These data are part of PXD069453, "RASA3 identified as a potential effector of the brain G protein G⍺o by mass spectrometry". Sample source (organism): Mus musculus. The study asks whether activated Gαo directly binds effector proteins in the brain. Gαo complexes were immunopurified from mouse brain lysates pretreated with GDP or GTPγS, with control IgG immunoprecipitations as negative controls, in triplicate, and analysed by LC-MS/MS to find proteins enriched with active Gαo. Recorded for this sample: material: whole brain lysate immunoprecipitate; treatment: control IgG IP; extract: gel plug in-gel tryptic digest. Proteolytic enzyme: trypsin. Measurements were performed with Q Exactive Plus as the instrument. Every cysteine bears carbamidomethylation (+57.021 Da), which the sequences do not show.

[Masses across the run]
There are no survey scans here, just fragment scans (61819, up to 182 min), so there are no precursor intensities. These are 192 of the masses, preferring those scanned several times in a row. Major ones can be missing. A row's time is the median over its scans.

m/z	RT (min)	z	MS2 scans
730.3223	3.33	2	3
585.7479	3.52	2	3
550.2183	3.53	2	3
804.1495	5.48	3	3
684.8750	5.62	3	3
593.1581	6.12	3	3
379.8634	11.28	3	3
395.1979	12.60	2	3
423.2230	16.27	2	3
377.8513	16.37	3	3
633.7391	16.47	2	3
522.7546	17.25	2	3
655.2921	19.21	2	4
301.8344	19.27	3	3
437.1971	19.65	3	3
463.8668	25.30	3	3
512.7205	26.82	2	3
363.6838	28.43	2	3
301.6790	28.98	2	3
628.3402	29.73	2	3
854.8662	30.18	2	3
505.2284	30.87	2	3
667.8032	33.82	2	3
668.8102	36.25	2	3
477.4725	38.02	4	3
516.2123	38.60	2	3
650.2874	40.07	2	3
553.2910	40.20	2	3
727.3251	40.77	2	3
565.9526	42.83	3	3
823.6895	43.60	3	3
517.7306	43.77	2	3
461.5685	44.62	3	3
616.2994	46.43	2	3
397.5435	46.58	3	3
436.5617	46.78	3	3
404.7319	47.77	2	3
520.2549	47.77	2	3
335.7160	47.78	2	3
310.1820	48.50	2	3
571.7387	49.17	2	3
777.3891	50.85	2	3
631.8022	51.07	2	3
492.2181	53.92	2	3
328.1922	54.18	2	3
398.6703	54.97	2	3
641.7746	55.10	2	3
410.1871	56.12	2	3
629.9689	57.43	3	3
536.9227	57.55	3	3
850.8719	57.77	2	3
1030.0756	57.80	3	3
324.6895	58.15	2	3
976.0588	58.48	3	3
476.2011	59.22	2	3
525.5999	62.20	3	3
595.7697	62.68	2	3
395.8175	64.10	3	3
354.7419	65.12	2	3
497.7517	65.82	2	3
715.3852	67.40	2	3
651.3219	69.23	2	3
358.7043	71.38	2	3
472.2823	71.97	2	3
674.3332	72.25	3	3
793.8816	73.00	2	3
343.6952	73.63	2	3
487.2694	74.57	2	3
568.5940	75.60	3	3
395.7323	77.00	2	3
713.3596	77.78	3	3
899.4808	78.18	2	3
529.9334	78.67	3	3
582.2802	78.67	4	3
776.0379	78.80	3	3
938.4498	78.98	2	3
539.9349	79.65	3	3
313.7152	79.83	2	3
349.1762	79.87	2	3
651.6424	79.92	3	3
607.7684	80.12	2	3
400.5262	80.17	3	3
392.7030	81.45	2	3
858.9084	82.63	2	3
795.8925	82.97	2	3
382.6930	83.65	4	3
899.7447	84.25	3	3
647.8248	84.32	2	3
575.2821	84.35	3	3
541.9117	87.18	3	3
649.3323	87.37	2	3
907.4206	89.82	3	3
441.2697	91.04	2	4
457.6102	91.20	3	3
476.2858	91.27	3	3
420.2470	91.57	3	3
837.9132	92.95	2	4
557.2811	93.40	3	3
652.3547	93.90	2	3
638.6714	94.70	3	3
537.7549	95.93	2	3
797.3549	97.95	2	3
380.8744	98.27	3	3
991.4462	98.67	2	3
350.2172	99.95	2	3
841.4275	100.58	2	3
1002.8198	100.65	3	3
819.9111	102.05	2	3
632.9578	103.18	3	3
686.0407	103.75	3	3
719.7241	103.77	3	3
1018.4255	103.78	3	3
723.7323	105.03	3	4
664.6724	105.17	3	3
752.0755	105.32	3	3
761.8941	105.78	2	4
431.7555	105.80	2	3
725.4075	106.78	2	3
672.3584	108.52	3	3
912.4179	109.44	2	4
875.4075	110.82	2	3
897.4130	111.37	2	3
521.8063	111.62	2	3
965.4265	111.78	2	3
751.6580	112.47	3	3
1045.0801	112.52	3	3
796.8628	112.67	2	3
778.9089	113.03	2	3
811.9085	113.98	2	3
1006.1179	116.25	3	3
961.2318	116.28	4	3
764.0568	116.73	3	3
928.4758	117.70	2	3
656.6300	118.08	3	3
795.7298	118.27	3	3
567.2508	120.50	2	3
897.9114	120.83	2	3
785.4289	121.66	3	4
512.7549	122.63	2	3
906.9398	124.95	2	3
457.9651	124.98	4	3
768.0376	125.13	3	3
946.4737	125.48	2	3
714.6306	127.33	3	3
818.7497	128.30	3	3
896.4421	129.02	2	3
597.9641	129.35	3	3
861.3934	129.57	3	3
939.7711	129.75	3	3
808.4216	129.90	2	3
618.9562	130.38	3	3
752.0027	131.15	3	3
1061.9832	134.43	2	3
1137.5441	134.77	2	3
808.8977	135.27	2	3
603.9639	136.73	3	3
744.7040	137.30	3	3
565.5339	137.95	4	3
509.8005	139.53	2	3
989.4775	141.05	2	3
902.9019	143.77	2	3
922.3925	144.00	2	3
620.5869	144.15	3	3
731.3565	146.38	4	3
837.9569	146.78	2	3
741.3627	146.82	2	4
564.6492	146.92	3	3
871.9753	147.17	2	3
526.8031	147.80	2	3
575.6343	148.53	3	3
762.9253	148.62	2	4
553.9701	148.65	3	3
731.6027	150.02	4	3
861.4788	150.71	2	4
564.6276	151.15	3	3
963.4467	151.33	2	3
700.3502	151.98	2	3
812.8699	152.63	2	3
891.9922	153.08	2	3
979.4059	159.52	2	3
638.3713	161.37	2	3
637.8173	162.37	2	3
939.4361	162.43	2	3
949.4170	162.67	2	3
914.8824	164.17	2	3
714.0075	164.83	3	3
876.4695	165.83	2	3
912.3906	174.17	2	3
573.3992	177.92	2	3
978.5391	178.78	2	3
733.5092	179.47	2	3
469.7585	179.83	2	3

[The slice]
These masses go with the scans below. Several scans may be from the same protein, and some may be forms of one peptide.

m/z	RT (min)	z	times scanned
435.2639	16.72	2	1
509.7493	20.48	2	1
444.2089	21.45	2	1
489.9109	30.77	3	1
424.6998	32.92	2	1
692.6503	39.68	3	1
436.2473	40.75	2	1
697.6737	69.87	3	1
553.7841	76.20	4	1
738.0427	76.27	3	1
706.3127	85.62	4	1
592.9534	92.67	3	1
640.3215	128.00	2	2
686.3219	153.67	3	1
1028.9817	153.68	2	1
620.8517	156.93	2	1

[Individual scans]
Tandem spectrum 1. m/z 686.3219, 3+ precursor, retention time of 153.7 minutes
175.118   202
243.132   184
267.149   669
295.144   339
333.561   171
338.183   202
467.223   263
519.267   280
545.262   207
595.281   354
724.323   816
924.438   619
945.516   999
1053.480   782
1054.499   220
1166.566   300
Best candidate: TSEQVCSVLESLEQEYR (0.99)
Fragment annotation:
175.118: y(1) +R
338.183: y(2) +Y
467.223: y(3) +E
595.281: y(4) +Q
724.323: y(5) +E
924.438: y(7) +SL
1053.480: y(8) +E
1166.566: y(9) +L
243.132: int LE

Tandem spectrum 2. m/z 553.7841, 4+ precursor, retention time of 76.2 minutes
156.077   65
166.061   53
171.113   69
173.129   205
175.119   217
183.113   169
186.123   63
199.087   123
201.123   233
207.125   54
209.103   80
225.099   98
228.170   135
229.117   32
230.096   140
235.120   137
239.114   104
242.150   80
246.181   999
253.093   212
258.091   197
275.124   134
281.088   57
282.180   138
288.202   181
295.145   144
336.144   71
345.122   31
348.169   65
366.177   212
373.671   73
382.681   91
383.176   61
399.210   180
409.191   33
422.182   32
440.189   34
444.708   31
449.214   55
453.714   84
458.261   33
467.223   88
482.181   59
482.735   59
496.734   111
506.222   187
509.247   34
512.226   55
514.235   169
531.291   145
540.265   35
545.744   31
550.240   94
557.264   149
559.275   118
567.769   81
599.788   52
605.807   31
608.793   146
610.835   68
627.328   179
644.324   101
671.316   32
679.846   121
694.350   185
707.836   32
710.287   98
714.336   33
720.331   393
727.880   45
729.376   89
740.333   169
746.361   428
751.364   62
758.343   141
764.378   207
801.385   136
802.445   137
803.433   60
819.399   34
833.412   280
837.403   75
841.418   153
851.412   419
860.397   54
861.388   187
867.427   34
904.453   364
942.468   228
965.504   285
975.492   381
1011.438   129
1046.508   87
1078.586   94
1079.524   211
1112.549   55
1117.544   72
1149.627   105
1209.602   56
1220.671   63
Best candidate: IDHTGFSPHAAIYSTRPDVK (0.99)
Fragment annotation:
246.181: y(2) +VK
458.261: y(4) +PD
802.445: y(7) +STR
965.504: y(8) +Y
1078.586: y(9) +I
1149.627: y(10) +A
1220.671: y(11) +A
610.835: y(11)++
727.880: y(13)++ +PH
229.117: b(2) +ID
366.177: b(3) +H
467.223: b(4) +T
671.316: b(6) +GF
758.343: b(7) +S
496.734: b(9)++ +PH
567.769: b(11)++ +AA
228.170: y(2)-H2O
531.291: y(9)-NH3++
348.169: b(3)-H2O
449.214: b(4)-H2O
740.333: b(7)-H2O
201.123: a(2)
Apparently also in the isolation window: VTVAGLAGKDPVQCSR (3+), giving y(1) 175.119, y(3) 422.182, y(4) 550.240, y(6) 746.361, y(7) 861.388, y(9) 1046.508, y(10) 1117.544

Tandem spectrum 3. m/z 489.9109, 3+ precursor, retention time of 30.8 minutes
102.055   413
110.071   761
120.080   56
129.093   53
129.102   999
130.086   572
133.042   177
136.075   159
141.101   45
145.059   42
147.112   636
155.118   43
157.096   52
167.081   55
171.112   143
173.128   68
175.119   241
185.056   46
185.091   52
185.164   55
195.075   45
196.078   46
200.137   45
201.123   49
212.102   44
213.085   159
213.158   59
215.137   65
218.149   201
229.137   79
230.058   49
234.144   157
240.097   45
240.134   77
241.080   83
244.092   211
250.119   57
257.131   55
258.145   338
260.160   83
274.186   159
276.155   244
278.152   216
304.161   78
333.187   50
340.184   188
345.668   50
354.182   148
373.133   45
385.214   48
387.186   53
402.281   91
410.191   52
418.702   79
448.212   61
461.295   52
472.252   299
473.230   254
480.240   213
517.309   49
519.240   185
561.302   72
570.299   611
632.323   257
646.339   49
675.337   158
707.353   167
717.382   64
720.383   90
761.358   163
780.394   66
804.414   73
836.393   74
Best candidate: LRDANHEINEEK (0.99)
Fragment annotation:
147.112: y(1) +K
276.155: y(2) +E
519.240: y(4) +NE
632.323: y(5) +I
761.358: y(6) +E
385.214: b(3) +LRD
570.299: b(5) +AN
707.353: b(6) +H
354.182: b(6)++
836.393: b(7) +E
418.702: b(7)++
129.102: y(1)-H2O
130.086: y(1)-NH3
258.145: y(2)-H2O
387.186: y(3)-H2O
345.668: b(6)-NH3++
410.191: b(7)-NH3++
244.092: int NE
373.133: int NEE
102.055: immonium E
110.071: immonium H

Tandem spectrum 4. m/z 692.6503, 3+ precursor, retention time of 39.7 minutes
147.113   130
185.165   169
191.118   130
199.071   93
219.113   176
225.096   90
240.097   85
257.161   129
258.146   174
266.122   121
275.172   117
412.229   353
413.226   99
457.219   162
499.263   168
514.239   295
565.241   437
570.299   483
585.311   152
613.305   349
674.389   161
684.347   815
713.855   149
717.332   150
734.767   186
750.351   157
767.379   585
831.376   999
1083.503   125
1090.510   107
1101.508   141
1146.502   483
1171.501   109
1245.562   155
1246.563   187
Best candidate: AFTHGVAM(ox)SGGGGVNM(ox)ASHQK (0.99)
Fragment annotation:
147.113: y(1) +K
275.172: y(2) +Q
412.229: y(3) +H
499.263: y(4) +S
570.299: y(5) +A
717.332: y(6) +M(ox)
1101.508: y(11)
219.113: b(2) +AF
457.219: b(4) +TH
514.239: b(5) +G
613.305: b(6) +V
684.347: b(7) +A
831.376: b(8) +M(ox)
1146.502: b(13)
1245.562: b(14) +V
257.161: y(2)-H2O
258.146: y(2)-NH3
767.379: y(7)-CH4SO
1083.503: y(11)-H2O
191.118: a(2)
585.311: a(6)
225.096: int SH
266.122: int HQ
1246.563: b(14) iso1

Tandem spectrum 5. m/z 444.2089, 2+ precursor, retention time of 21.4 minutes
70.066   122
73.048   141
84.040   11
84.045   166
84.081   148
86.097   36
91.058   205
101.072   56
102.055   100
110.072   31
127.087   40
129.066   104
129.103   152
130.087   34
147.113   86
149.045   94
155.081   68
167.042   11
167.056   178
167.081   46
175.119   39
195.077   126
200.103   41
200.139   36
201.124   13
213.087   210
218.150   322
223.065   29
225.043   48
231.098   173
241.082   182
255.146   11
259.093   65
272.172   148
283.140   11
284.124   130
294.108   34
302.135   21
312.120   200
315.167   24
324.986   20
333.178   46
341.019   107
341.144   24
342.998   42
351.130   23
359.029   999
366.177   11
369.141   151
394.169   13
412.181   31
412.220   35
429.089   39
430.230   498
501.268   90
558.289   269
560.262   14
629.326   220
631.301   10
Best candidate: EEAGAPDAK (0.99)
Fragment annotation:
147.113: y(1) +K
218.150: y(2) +A
333.178: y(3) +D
430.230: y(4) +P
501.268: y(5) +A
558.289: y(6) +G
629.326: y(7) +A
315.167: y(7)++
259.093: b(2) +EE
129.103: y(1)-H2O
130.087: y(1)-NH3
200.139: y(2)-H2O
201.124: y(2)-NH3
412.220: y(4)-H2O
241.082: b(2)-H2O
312.120: b(3)-H2O
369.141: b(4)-H2O
102.055: a(1)
231.098: a(2)
302.135: a(3)
101.072: int AG-CO
129.066: int AG
200.103: int AGA
213.087: int PD
284.124: int APD
341.144: int GAPD
70.066: immonium P
84.045: immonium E-H2O
84.081: immonium K-NH3

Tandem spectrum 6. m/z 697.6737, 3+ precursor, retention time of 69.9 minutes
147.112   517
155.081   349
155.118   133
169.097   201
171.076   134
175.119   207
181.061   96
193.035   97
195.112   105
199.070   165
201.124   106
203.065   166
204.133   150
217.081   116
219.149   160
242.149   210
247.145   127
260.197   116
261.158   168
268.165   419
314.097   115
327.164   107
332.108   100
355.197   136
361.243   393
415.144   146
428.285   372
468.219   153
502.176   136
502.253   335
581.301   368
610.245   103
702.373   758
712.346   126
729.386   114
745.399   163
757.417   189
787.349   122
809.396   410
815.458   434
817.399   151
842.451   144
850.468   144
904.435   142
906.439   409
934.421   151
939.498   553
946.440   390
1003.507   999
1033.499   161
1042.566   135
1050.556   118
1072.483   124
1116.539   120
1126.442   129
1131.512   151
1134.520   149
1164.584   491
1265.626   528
Best candidate: (ac)-SSDTSPAVVTTPPPPSM(ox)PHK (0.90)
Fragment annotation:
147.112: y(1) +K
712.346: y(6)
809.396: y(7) +P
906.439: y(8) +P
1003.507: y(9) +P
502.253: y(9)++
702.373: y(13)++
217.081: b(2) +(ac)-SS
332.108: b(3) +D
787.349: b(8)
745.399: y(7)-CH4SO
842.451: y(8)-CH4SO
939.498: y(9)-CH4SO
729.386: y(14)-NH3++
199.070: b(2)-H2O
314.097: b(3)-H2O
415.144: b(4)-H2O
502.176: b(5)-H2O
268.165: int PAV
355.197: int SPAV

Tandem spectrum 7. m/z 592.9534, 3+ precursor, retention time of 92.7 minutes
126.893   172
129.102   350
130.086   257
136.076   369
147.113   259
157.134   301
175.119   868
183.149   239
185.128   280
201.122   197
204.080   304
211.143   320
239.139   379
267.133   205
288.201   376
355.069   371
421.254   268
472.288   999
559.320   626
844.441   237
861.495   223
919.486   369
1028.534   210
Best candidate: ALSTDCTPSGDLSPLSR (0.90)
Fragment annotation:
175.119: y(1) +R
472.288: y(4) +PLS
559.320: y(5) +S
844.441: y(8) +GDL
1028.534: y(10) +PS
185.128: b(2) +AL
157.134: a(2)
183.149: int PL-CO
201.122: int LS
211.143: int PL

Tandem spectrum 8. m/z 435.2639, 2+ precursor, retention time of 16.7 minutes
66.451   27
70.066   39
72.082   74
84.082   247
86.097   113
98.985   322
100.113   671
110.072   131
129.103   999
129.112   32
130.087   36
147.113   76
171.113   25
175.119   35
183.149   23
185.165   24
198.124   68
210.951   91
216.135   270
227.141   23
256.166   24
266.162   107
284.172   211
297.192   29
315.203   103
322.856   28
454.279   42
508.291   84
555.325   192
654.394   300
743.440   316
Best candidate: SKVTAVHK (0.99)
Fragment annotation:
147.113: y(1) +K
284.172: y(2) +H
454.279: y(4) +AV
555.325: y(5) +T
654.394: y(6) +V
216.135: b(2) +SK
315.203: b(3) +V
129.103: y(1)-H2O
130.087: y(1)-NH3
266.162: y(2)-H2O
198.124: b(2)-H2O
297.192: b(3)-H2O
72.082: immonium V
84.082: immonium K-NH3
110.072: immonium H

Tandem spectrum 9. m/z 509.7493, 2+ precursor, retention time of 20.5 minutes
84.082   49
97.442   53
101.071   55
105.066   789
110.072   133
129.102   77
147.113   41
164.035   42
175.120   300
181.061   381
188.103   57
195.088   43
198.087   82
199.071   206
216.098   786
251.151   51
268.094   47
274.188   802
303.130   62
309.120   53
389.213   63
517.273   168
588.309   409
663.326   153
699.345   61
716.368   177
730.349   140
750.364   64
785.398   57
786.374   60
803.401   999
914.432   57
Best candidate: SQSQAQDVR (0.99)
Fragment annotation:
175.120: y(1) +R
274.188: y(2) +V
389.213: y(3) +D
517.273: y(4) +Q
588.309: y(5) +A
716.368: y(6) +Q
803.401: y(7) +S
216.098: b(2) +SQ
303.130: b(3) +S
699.345: y(6)-NH3
786.374: y(7)-NH3
914.432: y(8)-NH3
198.087: b(2)-H2O
199.071: b(2)-NH3
188.103: a(2)
101.071: immonium Q

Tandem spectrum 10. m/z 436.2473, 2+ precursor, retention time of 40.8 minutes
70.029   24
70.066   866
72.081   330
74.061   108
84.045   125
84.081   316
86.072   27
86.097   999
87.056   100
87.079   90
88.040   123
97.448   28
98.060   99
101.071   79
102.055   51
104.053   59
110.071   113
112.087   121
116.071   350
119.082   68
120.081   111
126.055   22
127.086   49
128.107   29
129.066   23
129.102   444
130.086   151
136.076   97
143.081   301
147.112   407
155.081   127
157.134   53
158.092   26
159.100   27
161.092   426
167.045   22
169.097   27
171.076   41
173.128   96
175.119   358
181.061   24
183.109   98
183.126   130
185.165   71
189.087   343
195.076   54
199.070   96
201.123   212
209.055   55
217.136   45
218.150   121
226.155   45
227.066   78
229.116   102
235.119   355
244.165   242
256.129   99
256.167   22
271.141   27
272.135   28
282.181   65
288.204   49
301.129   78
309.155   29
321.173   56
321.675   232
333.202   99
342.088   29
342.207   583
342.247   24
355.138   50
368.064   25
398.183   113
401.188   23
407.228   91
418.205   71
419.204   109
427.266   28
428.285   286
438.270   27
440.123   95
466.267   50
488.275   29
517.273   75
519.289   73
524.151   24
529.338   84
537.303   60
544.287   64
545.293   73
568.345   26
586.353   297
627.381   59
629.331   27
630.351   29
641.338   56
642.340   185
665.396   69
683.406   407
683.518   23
Best candidate: STPGTPLAK (0.99)
Fragment annotation:
147.112: y(1) +K
218.150: y(2) +A
428.285: y(4) +PL
529.338: y(5) +T
586.353: y(6) +G
683.406: y(7) +P
342.207: y(7)++
189.087: b(2) +ST
129.102: y(1)-H2O
130.086: y(1)-NH3
201.123: y(2)-NH3
256.167: y(5)-H2O++
568.345: y(6)-H2O
665.396: y(7)-H2O
333.202: y(7)-H2O++
171.076: b(2)-H2O
161.092: a(2)
127.086: int PG-CO
155.081: int PG
256.129: int TPG
282.181: int PLA
466.267: int PGTPL
537.303: int PGTPLA
70.066: immonium P
74.061: immonium T
84.081: immonium K-NH3
86.097: immonium L/I

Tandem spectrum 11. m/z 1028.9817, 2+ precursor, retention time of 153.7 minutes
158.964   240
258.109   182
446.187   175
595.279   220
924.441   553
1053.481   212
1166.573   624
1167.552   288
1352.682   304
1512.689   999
Same neutral mass as scan 1, at another charge and at about the same time. The peaks in common include that scan's y(4), y(7), y(8) and y(9).
Best candidate: TSEQVCSVLESLEQEYR (0.90)
Fragment annotation:
595.279: y(4)
924.441: y(7) +SLE
1053.481: y(8) +E
1166.573: y(9) +L
1352.682: y(11) +SV
1512.689: y(12) +C
446.187: b(4)
258.109: int EQ

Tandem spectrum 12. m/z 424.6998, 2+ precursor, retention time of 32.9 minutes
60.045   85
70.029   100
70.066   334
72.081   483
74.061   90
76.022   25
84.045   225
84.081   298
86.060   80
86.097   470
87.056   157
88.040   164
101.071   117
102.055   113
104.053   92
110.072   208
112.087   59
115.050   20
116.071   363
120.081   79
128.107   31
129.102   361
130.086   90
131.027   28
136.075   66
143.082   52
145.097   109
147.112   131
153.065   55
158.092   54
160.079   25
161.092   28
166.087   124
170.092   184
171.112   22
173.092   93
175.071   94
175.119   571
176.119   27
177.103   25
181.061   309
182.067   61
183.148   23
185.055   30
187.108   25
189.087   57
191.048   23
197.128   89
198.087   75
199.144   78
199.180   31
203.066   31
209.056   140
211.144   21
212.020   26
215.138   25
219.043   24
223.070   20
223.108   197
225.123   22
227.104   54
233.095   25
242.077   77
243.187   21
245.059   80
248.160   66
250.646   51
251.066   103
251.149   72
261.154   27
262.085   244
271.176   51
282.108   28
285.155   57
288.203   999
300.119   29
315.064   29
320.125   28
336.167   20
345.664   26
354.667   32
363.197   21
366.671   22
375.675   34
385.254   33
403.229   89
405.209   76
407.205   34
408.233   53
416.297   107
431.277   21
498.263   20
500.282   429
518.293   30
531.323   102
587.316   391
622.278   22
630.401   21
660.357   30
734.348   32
Best candidate: NM(ox)SPDLR (0.99)
Fragment annotation:
175.119: y(1) +R
288.203: y(2) +L
403.229: y(3) +D
500.282: y(4) +P
250.646: y(4)++
587.316: y(5) +S
734.348: y(6) +M(ox)
262.085: b(2) +NM(ox)
158.092: y(1)-NH3
271.176: y(2)-NH3
285.155: y(5)-H2O++
198.087: b(2)-CH4SO
245.059: b(2)-NH3
87.056: a(1)
282.108: int SPD-H2O
300.119: int SPD
60.045: immonium S
70.066: immonium P
86.097: immonium L/I
88.040: immonium D
104.053: immonium M
112.087: immonium R-NH3

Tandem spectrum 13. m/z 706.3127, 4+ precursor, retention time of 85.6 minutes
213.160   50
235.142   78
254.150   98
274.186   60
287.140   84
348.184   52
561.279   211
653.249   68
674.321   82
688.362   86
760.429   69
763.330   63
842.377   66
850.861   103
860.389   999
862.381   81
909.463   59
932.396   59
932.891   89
Best candidate: RYEQSEEREDYSQYVPSDGTMPR (0.60)
Fragment annotation:
561.279: y(5)
763.330: y(7) +SD
860.389: y(8) +P
850.861: b(13)++
932.396: b(14)++ +Y
842.377: y(8)-H2O
932.891: b(14)++ iso1

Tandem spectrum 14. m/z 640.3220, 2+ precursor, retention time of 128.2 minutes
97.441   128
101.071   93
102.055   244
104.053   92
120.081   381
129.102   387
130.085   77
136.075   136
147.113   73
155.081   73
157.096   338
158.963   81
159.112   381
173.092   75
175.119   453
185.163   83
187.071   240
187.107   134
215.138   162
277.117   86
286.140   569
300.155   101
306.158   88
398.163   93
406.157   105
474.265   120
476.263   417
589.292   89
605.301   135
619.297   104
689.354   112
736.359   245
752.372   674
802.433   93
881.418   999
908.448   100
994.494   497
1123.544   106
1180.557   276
Best candidate: VGEIEFEGLMR (0.99)
Fragment annotation:
175.119: y(1) +R
306.158: y(2) +M
476.263: y(4) +GL
605.301: y(5) +E
752.372: y(6) +F
881.418: y(7) +E
994.494: y(8) +I
1123.544: y(9) +E
1180.557: y(10) +G
157.096: b(2) +VG
286.140: b(3) +E
129.102: a(2)
187.071: int GE
277.117: int EF
300.155: int GEI
406.157: int EFE
102.055: immonium E
104.053: immonium M
120.081: immonium F
Apparently also in the isolation window: KDDPLTNLNTAFDVAER (3+), giving y(4) 474.265, y(5) 589.292, y(6) 736.359, y(8) 908.448

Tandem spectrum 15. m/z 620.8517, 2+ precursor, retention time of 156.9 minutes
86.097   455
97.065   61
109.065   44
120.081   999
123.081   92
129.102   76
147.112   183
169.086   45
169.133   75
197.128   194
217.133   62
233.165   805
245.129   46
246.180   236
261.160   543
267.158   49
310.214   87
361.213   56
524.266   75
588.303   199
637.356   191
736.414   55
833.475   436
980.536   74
Best candidate: LFFPVIYDVK (0.99)
Fragment annotation:
147.112: y(1) +K
246.180: y(2) +V
361.213: y(3) +D
524.266: y(4) +Y
637.356: y(5) +I
736.414: y(6) +V
833.475: y(7) +P
980.536: y(8) +F
261.160: b(2) +LF
129.102: y(1)-H2O
233.165: a(2)
169.133: int PV-CO
197.128: int PV
217.133: int FP-CO
245.129: int FP
310.214: int PVI
588.303: int PVIYD
86.097: immonium L/I
120.081: immonium F

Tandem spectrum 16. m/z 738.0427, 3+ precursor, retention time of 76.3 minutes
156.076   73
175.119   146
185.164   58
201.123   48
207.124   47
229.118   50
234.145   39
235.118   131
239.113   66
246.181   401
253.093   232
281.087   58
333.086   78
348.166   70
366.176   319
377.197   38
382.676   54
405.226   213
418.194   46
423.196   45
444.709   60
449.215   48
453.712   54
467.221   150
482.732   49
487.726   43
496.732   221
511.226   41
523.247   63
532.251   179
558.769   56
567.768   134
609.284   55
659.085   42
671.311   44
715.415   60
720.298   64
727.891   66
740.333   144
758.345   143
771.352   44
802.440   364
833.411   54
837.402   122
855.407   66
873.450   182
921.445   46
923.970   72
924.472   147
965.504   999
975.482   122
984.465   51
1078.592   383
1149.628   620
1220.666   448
Same neutral mass as scan 2, in a different charge state and at about the same time. The peaks in common include scan 2's b(11)++, y(2), y(7), y(8), y(9), y(10), y(11) and y(13)++.
Best candidate: IDHTGFSPHAAIYSTRPDVK (0.99)
Fragment annotation:
246.181: y(2) +VK
715.415: y(6)
802.440: y(7) +S
965.504: y(8) +Y
1078.592: y(9) +I
1149.628: y(10) +A
1220.666: y(11) +A
727.891: y(13)++ +PH
873.450: y(16)++ +GFS
923.970: y(17)++ +T
229.118: b(2) +ID
366.176: b(3) +H
467.221: b(4) +T
671.311: b(6) +GF
758.345: b(7) +S
855.407: b(8) +P
496.732: b(9)++ +H
532.251: b(10)++ +A
567.768: b(11)++ +A
348.166: b(3)-H2O
449.215: b(4)-H2O
740.333: b(7)-H2O
487.726: b(9)-H2O++
523.247: b(10)-H2O++
558.769: b(11)-H2O++
201.123: a(2)
207.124: int PH-CO
235.118: int PH
239.113: int HT
253.093: int DH
924.472: y(17)++ iso1

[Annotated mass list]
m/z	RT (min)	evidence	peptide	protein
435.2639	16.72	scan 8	SKVTAVHK	Idh3b
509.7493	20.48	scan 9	SQSQAQDVR	Idh3b
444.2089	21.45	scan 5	EEAGAPDAK	Agap2
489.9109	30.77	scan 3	LRDANHEINEEK	Kalrn
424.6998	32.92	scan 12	NM(ox)SPDLR	Add3
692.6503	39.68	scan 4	AFTHGVAM(ox)SGGGGVNM(ox)ASHQK	Add3
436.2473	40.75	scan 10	STPGTPLAK	Myl6b
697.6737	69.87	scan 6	(ac)-SSDTSPAVVTTPPPPSM(ox)PHK	Add3
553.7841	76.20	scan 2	IDHTGFSPHAAIYSTRPDVK	Add3
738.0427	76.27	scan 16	IDHTGFSPHAAIYSTRPDVK	Add3
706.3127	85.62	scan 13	RYEQSEEREDYSQYVPSDGTMPR (uncertain)	Rims2, if the peptide is right
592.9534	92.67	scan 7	ALSTDCTPSGDLSPLSR	Agap2
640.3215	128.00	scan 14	VGEIEFEGLMR	Add3
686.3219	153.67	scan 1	TSEQVCSVLESLEQEYR	Kalrn
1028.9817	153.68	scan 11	TSEQVCSVLESLEQEYR	Kalrn
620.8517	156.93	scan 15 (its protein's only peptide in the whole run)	LFFPVIYDVK	Cnot7 (rests on one peptide)

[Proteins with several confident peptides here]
- Scans 1, 3 and 11: 2 peptides of Kalirin (Kalrn, A2CG49). These scans cover residues 984-1000 and 1237-1248 of its 2964 residues.
- Scans 2, 4, 6, 12, 14 and 16: 5 peptides of Gamma-adducin (Add3, Q9QYB5). These scans cover residues 2-21, 40-46, 208-227, 343-363 and 366-376 of its 706 residues.
- Scans 5 and 7: 2 peptides of Arf-GAP with GTPase, ANK repeat and PH domain-containing protein 2 (Agap2, Q3UHD9). These scans cover residues 453-461 and 800-816 of its 1186 residues.
- Scans 8 and 9: 2 peptides of Isocitrate dehydrogenase [NAD] subunit, mitochondrial (Idh3b, Q91VA7). These scans cover residues 35-43 and 210-217 of its 384 residues.